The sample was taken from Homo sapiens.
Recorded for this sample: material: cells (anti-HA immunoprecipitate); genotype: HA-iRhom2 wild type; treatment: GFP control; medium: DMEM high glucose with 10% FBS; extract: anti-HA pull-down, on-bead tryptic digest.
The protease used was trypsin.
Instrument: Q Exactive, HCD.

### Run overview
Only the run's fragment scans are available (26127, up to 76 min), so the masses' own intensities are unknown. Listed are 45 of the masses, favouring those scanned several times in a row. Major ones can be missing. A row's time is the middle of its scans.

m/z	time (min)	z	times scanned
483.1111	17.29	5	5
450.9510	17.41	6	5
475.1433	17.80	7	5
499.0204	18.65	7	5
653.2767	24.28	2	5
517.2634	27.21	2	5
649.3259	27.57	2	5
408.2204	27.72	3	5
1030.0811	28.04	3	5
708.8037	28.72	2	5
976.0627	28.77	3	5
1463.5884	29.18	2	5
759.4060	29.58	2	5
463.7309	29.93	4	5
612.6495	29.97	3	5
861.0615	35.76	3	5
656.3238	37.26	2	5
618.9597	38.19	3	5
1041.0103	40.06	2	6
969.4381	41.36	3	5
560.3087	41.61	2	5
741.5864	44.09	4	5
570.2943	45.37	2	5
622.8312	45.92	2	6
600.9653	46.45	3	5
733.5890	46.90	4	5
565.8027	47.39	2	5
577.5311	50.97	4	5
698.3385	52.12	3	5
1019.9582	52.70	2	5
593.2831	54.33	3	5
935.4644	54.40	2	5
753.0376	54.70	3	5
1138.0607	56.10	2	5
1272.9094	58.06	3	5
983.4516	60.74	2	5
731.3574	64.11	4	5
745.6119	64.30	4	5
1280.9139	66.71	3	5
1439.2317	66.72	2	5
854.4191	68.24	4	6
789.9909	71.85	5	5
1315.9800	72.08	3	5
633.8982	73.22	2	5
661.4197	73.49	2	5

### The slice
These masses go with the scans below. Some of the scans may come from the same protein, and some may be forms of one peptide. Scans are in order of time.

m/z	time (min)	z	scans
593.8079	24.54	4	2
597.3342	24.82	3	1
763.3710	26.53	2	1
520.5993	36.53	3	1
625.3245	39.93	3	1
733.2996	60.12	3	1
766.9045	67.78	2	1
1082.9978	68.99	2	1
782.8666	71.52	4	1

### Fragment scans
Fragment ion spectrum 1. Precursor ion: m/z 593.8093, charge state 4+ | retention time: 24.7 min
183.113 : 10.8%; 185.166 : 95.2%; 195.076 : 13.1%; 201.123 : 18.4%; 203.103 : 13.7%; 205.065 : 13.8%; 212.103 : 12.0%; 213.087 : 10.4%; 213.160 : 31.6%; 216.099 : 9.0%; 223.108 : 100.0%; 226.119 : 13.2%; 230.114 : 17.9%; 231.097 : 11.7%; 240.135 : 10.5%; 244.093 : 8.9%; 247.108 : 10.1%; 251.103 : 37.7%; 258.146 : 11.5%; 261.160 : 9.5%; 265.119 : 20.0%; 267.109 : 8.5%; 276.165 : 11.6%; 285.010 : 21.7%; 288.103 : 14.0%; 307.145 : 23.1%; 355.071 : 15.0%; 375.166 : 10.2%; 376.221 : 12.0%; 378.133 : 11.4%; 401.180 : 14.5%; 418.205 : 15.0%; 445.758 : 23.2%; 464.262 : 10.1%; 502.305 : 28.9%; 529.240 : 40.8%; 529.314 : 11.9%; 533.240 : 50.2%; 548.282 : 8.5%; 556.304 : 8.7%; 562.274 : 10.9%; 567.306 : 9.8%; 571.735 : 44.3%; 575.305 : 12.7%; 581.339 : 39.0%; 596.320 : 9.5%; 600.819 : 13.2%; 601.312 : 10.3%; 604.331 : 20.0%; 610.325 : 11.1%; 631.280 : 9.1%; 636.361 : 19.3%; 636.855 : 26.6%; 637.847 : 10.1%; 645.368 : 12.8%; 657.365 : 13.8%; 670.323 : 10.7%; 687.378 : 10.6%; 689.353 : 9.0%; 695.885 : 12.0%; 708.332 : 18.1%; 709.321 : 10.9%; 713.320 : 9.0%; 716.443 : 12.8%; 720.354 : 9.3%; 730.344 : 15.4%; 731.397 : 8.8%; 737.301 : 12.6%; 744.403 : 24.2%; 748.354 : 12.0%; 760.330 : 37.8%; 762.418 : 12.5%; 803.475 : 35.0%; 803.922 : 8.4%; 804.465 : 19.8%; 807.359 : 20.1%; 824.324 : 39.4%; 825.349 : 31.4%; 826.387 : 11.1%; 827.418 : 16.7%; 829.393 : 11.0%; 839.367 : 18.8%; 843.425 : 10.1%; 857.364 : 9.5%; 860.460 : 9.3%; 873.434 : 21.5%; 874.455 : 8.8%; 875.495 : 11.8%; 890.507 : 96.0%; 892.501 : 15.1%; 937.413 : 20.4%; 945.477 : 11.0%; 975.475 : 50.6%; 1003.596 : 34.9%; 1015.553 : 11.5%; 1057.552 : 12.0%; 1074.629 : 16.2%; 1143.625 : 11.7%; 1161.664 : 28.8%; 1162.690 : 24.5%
ID: LVTEM[Oxidation]GTYATQSALSSSRPTKK
Probability: 99%
From: Coatomer subunit beta (COPB1, P53618)
Matched peaks: 716.443 -> y6 | 803.475 -> y7 | 890.507 -> y8 | 445.758 -> y8++ | 1003.596 -> y9 | 502.305 -> y9++ | 1074.629 -> y10 | 1161.664 -> y11 | 581.339 -> y11++ | 645.368 -> y12++ | 695.885 -> y13++ | 464.262 -> y13+++ | 731.397 -> y14++ | 213.160 -> b2 | 748.354 -> b7 | 636.361 -> y12-H2O++ | 636.855 -> y12-NH3++ | 687.378 -> y13-NH3++ | 803.922 -> y15-H2O++ | 730.344 -> b7-H2O | 185.166 -> a2 | 378.133 -> int. TEM[Oxidation] | 418.205 -> int. SSSR

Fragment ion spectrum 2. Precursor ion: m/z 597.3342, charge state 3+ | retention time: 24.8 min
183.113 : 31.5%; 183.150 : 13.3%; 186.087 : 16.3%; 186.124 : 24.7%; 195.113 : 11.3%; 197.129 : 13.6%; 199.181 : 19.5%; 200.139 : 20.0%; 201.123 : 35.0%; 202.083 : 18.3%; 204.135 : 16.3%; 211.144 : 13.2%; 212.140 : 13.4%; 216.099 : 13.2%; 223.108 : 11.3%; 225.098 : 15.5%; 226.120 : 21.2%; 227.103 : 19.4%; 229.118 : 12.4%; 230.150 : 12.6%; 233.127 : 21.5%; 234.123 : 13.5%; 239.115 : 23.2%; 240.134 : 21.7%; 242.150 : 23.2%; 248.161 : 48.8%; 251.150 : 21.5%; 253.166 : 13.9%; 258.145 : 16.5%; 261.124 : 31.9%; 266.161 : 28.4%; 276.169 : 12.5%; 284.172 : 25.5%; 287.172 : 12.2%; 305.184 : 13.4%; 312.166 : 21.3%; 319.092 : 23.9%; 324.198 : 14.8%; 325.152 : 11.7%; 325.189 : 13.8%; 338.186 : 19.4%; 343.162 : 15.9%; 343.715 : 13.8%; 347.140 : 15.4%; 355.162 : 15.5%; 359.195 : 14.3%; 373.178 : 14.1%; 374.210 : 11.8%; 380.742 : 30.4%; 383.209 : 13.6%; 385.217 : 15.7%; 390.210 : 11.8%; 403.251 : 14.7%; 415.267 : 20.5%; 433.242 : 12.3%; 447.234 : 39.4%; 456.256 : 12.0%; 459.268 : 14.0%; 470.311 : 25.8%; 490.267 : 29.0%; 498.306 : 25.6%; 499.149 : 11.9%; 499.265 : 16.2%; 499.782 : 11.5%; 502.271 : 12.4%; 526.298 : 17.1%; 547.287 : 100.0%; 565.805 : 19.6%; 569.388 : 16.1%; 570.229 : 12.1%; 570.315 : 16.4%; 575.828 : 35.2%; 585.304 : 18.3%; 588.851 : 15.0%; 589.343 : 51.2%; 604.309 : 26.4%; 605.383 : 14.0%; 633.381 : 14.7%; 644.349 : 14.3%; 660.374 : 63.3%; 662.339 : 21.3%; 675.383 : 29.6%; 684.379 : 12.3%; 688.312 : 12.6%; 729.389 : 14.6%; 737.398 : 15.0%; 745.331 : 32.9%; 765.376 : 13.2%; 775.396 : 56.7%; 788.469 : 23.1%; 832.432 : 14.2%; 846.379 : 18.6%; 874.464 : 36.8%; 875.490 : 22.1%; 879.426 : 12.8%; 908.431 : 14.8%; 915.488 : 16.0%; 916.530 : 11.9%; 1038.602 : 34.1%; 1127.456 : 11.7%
ID: K[Carbamidomethyl]TKPYIQVDIGGGQTK
Probability: 50%
Other contenders: [Carbamidomethyl]-KTKPYIQVDIGGGQTK, 25%; KTK[Carbamidomethyl]PYIQVDIGGGQTK, 10%
From: Endoplasmic reticulum chaperone BiP (HSPA5, P11021)
Matched peaks (first sequence): 248.161 -> y2 | 433.242 -> y4 | 490.267 -> y5 | 547.287 -> y6 | 660.374 -> y7 | 775.396 -> y8 | 874.464 -> y9 | 287.172 -> b2 | 415.267 -> b3 | 675.383 -> b5 | 788.469 -> b6 | 916.530 -> b7 | 230.150 -> y2-H2O | 359.195 -> y3-NH3 | 343.162 -> int. QVD | 374.210 -> int. PYI | 502.271 -> int. PYIQ

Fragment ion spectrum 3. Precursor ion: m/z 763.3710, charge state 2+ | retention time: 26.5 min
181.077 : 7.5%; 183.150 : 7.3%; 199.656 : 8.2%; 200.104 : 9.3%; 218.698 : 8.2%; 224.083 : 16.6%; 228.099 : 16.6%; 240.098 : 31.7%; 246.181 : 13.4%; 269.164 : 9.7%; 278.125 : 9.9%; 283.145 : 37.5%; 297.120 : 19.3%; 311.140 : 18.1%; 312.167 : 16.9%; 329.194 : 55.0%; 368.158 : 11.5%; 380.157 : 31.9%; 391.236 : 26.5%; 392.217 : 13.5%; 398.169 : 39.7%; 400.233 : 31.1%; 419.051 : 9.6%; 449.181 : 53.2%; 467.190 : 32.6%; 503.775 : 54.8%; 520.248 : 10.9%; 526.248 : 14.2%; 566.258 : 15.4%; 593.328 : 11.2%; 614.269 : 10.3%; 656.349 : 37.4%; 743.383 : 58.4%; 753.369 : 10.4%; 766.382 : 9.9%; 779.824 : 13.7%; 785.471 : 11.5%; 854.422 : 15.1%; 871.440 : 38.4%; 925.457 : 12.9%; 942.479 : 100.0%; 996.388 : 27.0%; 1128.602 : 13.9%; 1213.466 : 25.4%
ID: [Gln->pyro-Glu]-QQGTSVAQSGAQAPGR
Probability: 99%
From: DNA-binding protein REPIN1 (REPIN1, Q9BWE0)
Matched peaks: 329.194 -> y3 | 400.233 -> y4 | 656.349 -> y7 | 743.383 -> y8 | 871.440 -> y9 | 942.479 -> y10 | 240.098 -> b2 | 297.120 -> b3 | 398.169 -> b4 | 312.167 -> y3-NH3 | 854.422 -> y9-NH3 | 925.457 -> y10-NH3 | 380.157 -> b4-H2O | 467.190 -> b5-H2O | 566.258 -> b6-H2O | 200.104 -> int. AQ

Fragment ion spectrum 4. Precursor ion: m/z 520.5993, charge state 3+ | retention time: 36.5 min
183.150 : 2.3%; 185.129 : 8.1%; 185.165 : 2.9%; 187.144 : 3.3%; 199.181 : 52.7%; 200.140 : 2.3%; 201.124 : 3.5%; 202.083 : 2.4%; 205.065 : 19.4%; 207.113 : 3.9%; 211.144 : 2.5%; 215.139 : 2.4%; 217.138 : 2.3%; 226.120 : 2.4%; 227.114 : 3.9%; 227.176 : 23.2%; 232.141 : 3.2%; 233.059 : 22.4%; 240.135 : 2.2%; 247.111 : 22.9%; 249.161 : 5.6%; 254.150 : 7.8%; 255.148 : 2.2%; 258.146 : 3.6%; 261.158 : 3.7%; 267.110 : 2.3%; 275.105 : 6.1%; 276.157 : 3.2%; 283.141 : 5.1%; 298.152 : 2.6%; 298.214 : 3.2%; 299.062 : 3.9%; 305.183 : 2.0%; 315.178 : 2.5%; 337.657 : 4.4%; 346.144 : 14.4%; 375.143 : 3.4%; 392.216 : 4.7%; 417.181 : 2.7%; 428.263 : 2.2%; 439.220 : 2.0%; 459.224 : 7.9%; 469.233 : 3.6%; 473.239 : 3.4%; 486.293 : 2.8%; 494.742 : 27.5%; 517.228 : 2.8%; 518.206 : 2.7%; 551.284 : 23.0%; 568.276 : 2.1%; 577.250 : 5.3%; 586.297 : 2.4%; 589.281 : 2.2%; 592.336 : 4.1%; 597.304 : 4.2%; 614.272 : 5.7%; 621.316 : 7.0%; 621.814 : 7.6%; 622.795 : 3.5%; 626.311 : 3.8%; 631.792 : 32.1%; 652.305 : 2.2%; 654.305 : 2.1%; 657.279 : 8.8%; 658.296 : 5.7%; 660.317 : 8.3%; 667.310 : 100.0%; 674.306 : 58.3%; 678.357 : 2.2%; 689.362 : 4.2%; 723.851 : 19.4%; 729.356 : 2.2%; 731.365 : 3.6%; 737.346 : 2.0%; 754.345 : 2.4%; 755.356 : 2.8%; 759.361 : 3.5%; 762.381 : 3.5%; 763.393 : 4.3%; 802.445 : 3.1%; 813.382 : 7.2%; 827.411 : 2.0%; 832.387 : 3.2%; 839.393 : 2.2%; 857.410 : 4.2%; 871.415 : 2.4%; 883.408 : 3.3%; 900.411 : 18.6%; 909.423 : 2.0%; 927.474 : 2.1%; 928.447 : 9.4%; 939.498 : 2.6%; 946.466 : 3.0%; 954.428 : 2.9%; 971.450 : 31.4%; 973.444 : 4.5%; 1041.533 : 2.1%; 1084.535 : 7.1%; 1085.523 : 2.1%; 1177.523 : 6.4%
ID: no confident match

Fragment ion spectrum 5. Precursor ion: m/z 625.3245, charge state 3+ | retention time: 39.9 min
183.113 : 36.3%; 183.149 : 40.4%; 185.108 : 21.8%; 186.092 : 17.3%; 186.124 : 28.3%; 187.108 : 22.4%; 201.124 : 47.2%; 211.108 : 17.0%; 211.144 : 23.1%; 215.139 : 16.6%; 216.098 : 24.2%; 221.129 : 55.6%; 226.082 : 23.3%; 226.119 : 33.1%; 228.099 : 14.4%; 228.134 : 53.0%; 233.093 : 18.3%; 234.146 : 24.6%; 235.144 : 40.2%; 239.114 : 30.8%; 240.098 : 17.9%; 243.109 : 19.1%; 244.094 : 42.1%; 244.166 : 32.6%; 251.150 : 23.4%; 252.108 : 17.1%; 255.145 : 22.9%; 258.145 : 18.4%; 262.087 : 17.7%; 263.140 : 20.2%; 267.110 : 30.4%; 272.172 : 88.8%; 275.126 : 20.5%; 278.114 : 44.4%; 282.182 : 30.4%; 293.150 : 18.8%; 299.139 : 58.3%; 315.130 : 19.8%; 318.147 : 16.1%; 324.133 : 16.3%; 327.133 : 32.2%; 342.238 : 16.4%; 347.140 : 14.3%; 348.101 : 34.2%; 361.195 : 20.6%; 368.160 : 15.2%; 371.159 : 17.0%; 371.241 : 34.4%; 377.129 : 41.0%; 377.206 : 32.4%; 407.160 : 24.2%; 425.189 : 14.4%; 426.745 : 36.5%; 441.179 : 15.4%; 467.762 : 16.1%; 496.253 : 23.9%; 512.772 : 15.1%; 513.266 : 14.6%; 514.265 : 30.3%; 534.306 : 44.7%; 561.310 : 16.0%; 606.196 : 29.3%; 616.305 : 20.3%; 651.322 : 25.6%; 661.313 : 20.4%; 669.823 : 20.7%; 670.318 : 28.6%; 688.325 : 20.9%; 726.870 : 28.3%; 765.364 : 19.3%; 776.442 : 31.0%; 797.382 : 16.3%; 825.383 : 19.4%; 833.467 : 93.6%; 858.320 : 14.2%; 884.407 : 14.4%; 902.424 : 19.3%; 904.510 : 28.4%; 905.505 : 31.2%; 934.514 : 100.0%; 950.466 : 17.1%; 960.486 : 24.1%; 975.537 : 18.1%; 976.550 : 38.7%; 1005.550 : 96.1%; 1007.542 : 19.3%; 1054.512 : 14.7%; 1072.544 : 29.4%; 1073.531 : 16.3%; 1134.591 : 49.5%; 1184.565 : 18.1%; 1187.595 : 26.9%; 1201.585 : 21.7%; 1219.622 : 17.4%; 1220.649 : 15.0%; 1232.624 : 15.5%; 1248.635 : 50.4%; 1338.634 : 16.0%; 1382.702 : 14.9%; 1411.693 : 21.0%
ID: ISVYYNEATGGK[Carbamidomethyl]YVPR
Probability: 75%
From: Tubulin beta chain (TUBB, P07437), if the peptide is right
Matched peaks: 272.172 -> y2 | 371.241 -> y3 | 186.124 -> y3++ | 534.306 -> y4 | 776.442 -> y6 | 833.467 -> y7 | 934.514 -> y8 | 467.762 -> y8++ | 1005.550 -> y9 | 1134.591 -> y10 | 1248.635 -> y11 | 1411.693 -> y12 | 201.124 -> b2 | 255.145 -> y2-NH3 | 616.305 -> y11-NH3++ | 183.113 -> b2-H2O | 282.182 -> b3-H2O | 216.098 -> int. TGG | 315.130 -> int. NEA | 407.160 -> int. YNE | 441.179 -> int. YYN

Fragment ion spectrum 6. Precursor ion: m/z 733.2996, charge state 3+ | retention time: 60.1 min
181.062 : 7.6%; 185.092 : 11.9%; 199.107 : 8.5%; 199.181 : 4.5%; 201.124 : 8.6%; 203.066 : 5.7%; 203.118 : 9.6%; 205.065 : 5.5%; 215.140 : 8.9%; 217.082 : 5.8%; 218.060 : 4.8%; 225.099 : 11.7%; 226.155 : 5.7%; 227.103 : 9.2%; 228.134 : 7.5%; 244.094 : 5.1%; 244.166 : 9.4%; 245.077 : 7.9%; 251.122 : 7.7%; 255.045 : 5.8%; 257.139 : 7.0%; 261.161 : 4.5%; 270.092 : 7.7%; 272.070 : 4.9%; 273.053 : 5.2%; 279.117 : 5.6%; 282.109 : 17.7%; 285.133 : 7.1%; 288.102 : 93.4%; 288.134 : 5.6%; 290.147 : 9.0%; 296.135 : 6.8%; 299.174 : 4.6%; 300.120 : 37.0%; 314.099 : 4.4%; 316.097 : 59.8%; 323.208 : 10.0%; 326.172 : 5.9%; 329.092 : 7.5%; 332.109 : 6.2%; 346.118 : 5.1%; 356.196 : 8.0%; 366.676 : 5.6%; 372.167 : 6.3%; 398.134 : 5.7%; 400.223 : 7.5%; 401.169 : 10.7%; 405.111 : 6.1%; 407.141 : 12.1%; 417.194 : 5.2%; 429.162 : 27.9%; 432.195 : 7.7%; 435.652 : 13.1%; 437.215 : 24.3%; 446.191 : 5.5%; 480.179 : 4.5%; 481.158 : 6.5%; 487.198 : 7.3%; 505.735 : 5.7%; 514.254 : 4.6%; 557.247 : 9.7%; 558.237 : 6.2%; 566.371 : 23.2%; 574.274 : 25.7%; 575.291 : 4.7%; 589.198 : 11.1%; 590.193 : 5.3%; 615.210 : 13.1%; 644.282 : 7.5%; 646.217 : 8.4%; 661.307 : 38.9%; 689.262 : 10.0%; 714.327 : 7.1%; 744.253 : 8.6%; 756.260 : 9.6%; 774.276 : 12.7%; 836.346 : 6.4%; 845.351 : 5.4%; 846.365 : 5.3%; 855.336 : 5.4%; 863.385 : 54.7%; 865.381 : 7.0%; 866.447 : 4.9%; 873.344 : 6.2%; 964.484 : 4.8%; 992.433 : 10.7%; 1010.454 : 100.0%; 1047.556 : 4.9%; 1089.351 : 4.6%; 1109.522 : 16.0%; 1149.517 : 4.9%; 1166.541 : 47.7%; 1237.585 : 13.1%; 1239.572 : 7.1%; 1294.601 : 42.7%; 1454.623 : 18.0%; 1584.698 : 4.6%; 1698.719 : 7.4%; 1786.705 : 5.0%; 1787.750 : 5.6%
ID: [Delta:H(2)C(2)]-EC[Carbamidomethyl]PSDEC[Carbamidomethyl]GAGVFMASHFDR
Probability: 90%
From: Ubiquitin-ribosomal protein eS31 fusion protein (RPS27A, P62979)
Matched peaks: 290.147 -> y2 | 437.215 -> y3 | 574.274 -> y4 | 661.307 -> y5 | 366.676 -> y6++ | 863.385 -> y7 | 432.195 -> y7++ | 1010.454 -> y8 | 505.735 -> y8++ | 1109.522 -> y9 | 1166.541 -> y10 | 1237.585 -> y11 | 1294.601 -> y12 | 1454.623 -> y13 | 1698.719 -> y15 | 316.097 -> b2 | 615.210 -> b5 | 744.253 -> b6 | 557.247 -> y4-NH3 | 644.282 -> y5-NH3 | 714.327 -> y6-H2O | 846.365 -> y7-NH3 | 992.433 -> y8-H2O | 1149.517 -> y10-NH3 | 288.102 -> a2 | 185.092 -> int. PS | 203.066 -> int. SD | 217.082 -> int. DE-CO | 218.060 -> int. C[Carbamidomethyl]G | 225.099 -> int. SH | 228.134 -> int. AGV | 245.077 -> int. DE | 251.122 -> int. FM-CO | 257.139 -> int. HF-CO | 279.117 -> int. FM | 282.109 -> int. PSD-H2O | 285.133 -> int. HF | 296.135 -> int. ASH | 300.120 -> int. PSD | 314.099 -> int. SDE-H2O | 332.109 -> int. SDE | 346.118 -> int. C[Carbamidomethyl]GAG | 372.167 -> int. SHF | 405.111 -> int. DEC[Carbamidomethyl] | 429.162 -> int. PSDE | 487.198 -> int. SHFD | 646.217 -> int. PSDEC[Carbamidomethyl]G

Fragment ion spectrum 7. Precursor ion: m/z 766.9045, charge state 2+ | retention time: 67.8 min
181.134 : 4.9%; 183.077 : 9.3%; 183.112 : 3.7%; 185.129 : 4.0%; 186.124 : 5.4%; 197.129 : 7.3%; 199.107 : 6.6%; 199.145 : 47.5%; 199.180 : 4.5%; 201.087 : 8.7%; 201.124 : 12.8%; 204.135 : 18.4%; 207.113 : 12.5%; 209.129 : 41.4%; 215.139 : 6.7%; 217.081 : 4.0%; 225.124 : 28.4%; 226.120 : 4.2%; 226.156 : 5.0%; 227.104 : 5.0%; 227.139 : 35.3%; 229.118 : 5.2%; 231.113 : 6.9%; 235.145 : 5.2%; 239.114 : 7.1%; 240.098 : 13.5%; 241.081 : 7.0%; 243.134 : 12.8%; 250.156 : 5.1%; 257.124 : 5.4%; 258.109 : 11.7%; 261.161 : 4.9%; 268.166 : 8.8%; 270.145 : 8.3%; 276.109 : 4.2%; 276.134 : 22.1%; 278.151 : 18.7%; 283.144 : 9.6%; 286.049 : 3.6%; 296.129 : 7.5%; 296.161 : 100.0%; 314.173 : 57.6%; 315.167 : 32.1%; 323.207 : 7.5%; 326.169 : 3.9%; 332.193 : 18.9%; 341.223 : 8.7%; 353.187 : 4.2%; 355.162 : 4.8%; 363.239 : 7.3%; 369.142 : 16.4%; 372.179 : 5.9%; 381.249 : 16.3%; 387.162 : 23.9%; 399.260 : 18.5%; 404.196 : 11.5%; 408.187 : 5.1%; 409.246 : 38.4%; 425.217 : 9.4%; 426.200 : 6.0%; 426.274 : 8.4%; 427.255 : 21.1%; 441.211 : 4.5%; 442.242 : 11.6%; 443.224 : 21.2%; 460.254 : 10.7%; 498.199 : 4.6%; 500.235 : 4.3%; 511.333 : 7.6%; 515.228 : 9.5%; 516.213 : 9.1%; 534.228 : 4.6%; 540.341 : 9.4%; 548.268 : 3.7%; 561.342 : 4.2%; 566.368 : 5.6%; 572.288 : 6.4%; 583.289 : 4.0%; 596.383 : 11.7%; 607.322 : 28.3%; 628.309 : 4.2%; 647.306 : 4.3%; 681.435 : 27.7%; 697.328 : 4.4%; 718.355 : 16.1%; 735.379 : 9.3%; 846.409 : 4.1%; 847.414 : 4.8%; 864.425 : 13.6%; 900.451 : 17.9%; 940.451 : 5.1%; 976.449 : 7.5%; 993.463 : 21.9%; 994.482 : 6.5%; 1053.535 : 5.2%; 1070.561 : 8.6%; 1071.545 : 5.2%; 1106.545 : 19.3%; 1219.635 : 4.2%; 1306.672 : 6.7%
ID: [Delta:H(2)C(2)]-ISSLLEEQFQQGK
Probability: 90%
From: Small ribosomal subunit protein eS8 (RPS8, P62241)
Matched peaks: 204.135 -> y2 | 332.193 -> y3 | 460.254 -> y4 | 607.322 -> y5 | 735.379 -> y6 | 864.425 -> y7 | 993.463 -> y8 | 1106.545 -> y9 | 1219.635 -> y10 | 1306.672 -> y11 | 227.139 -> b2 | 314.173 -> b3 | 427.255 -> b4 | 540.341 -> b5 | 186.124 -> y2-H2O | 315.167 -> y3-NH3 | 442.242 -> y4-H2O | 443.224 -> y4-NH3 | 718.355 -> y6-NH3 | 846.409 -> y7-H2O | 976.449 -> y8-NH3 | 209.129 -> b2-H2O | 296.161 -> b3-H2O | 409.246 -> b4-H2O | 199.145 -> a2 | 399.260 -> a4 | 183.112 -> int. SL-H2O | 201.124 -> int. SL | 215.139 -> int. LE-CO | 225.124 -> int. LE-H2O | 240.098 -> int. EQ-H2O | 243.134 -> int. LE | 257.124 -> int. QQ | 258.109 -> int. EQ | 276.134 -> int. QF | 372.179 -> int. LEE | 404.196 -> int. QFQ | 500.235 -> int. LEEQ

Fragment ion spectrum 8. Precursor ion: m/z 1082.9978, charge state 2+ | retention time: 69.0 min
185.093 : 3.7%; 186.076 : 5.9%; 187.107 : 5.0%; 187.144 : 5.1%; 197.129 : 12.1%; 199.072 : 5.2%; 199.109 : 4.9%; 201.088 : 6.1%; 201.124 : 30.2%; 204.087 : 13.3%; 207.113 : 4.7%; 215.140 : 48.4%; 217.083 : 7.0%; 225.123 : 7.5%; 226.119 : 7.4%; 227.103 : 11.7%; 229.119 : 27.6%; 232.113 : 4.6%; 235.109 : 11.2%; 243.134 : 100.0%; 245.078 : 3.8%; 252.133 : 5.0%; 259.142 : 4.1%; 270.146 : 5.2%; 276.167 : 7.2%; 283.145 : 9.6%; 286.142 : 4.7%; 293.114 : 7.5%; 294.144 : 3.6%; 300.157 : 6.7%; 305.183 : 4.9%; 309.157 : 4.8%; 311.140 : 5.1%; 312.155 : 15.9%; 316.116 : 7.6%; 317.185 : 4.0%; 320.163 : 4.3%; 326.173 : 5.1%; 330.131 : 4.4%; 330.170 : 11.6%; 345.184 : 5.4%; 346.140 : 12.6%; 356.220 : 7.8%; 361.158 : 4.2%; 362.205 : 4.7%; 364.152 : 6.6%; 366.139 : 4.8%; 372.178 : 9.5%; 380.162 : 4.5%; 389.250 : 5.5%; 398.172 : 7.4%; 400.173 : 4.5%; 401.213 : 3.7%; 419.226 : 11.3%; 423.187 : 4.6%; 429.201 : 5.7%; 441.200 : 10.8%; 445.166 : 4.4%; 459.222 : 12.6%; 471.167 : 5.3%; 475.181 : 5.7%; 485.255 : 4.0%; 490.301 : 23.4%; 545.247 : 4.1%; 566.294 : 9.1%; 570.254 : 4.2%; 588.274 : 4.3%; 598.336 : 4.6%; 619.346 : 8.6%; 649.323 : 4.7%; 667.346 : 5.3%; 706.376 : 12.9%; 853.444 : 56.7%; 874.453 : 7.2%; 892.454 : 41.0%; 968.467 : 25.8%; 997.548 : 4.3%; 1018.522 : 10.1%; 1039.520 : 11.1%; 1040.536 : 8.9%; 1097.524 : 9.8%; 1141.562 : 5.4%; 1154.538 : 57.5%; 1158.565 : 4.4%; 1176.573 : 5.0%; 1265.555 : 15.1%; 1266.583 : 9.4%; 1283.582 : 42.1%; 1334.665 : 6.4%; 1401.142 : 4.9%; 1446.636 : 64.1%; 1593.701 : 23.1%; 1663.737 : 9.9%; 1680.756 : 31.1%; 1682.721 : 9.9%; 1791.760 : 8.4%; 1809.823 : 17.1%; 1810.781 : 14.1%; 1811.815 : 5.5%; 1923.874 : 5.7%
ID: IEIESFYEGEDFSETLTR
Probability: 99%
From: Endoplasmic reticulum chaperone BiP (HSPA5, P11021)
Matched peaks: 276.167 -> y2 | 389.250 -> y3 | 490.301 -> y4 | 619.346 -> y5 | 706.376 -> y6 | 853.444 -> y7 | 968.467 -> y8 | 1097.524 -> y9 | 1154.538 -> y10 | 1283.582 -> y11 | 1446.636 -> y12 | 1593.701 -> y13 | 1680.756 -> y14 | 243.134 -> b2 | 356.220 -> b3 | 485.255 -> b4 | 259.142 -> y2-NH3 | 1265.555 -> y11-H2O | 1663.737 -> y14-NH3 | 1791.760 -> y15-H2O | 225.123 -> b2-H2O | 215.140 -> a2 | 199.072 -> int. ES-H2O | 207.113 -> int. SF-CO | 217.083 -> int. ES | 235.109 -> int. SF | 245.078 -> int. ED | 283.145 -> int. FY-CO | 293.114 -> int. YE | 311.140 -> int. FY | 312.155 -> int. IES-H2O | 316.116 -> int. EGE | 330.170 -> int. IES | 346.140 -> int. ESF-H2O | 364.152 -> int. ESF | 372.178 -> int. EIE | 380.162 -> int. SFY-H2O | 398.172 -> int. SFY

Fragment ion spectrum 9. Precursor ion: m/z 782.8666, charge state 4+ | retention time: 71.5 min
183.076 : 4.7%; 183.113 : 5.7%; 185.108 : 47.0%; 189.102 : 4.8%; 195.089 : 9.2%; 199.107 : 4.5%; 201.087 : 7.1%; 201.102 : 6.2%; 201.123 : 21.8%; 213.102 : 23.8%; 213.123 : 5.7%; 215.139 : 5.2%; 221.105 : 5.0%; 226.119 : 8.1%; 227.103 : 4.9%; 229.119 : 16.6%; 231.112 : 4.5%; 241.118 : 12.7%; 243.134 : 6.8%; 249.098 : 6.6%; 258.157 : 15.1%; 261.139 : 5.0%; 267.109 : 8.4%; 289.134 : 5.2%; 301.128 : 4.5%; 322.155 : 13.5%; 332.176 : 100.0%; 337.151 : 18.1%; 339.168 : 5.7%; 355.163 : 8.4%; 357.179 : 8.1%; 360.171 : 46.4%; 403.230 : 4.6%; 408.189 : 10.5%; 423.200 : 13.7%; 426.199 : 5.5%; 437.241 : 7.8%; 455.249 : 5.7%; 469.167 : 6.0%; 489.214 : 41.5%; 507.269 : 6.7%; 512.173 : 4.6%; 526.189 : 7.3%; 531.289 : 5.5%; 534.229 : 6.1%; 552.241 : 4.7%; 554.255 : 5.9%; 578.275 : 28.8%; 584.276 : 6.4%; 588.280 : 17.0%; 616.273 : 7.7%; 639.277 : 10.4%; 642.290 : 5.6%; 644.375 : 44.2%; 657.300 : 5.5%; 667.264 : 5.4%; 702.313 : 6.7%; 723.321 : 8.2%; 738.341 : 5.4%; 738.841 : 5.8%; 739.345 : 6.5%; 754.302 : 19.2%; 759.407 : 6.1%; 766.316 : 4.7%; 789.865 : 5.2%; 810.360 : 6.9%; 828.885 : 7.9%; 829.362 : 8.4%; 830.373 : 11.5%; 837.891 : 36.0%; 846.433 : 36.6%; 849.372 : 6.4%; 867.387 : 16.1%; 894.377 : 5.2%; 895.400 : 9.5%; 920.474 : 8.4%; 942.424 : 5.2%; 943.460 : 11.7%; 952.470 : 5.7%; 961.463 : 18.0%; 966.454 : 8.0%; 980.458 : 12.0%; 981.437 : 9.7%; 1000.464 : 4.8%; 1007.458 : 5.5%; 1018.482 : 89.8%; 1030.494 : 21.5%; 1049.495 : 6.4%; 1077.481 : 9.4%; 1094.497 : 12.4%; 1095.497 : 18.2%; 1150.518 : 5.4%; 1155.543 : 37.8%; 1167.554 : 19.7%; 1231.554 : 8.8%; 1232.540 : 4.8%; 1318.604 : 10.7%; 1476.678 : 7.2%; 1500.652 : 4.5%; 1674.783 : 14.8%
ID: [Delta:H(2)C(2)]-FWEVISDEHGIDPTGTYHGDSDLQLDR
Probability: 85%
From: Tubulin beta chain (TUBB, P07437)
Matched peaks: 403.230 -> y3 | 531.289 -> y4 | 644.375 -> y5 | 759.407 -> y6 | 846.433 -> y7 | 961.463 -> y8 | 1018.482 -> y9 | 1155.543 -> y10 | 578.275 -> y10++ | 1318.604 -> y11 | 1476.678 -> y13 | 738.841 -> y13++ | 1674.783 -> y15 | 837.891 -> y15++ | 895.400 -> y16++ | 980.458 -> y18++ | 360.171 -> b2 | 489.214 -> b3 | 588.280 -> b4 | 1000.464 -> y9-H2O | 828.885 -> y15-H2O++ | 332.176 -> a2 | 183.113 -> int. IS-H2O | 195.089 -> int. HG | 199.107 -> int. PT | 201.123 -> int. IS | 229.119 -> int. EV | 249.098 -> int. EH-H2O | 267.109 -> int. EH | 301.128 -> int. YH | 357.179 -> int. DLQ | 423.200 -> int. HGID | 469.167 -> int. SDEH | 657.300 -> int. PTGTYH | 739.345 -> y13++ isotope

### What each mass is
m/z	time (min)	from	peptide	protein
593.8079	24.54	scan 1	LVTEM[Oxidation]GTYATQSALSSSRPTKK	COPB1
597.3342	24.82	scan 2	K[Carbamidomethyl]TKPYIQVDIGGGQTK (site uncertain)	HSPA5
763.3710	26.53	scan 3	[Gln->pyro-Glu]-QQGTSVAQSGAQAPGR	REPIN1
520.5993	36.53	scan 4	no label	-
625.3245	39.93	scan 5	ISVYYNEATGGK[Carbamidomethyl]YVPR (uncertain)	TUBB, if the peptide is right
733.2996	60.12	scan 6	[Delta:H(2)C(2)]-EC[Carbamidomethyl]PSDEC[Carbamidomethyl]GAGVFMASHFDR	RPS27A
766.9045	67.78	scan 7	[Delta:H(2)C(2)]-ISSLLEEQFQQGK	RPS8
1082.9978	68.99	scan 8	IEIESFYEGEDFSETLTR	HSPA5
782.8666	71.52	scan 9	[Delta:H(2)C(2)]-FWEVISDEHGIDPTGTYHGDSDLQLDR	TUBB

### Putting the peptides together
- Scans 2 and 8: 2 peptides of Endoplasmic reticulum chaperone BiP (HSPA5, P11021). These scans cover residues 123-138 and 307-324 of its 654 residues.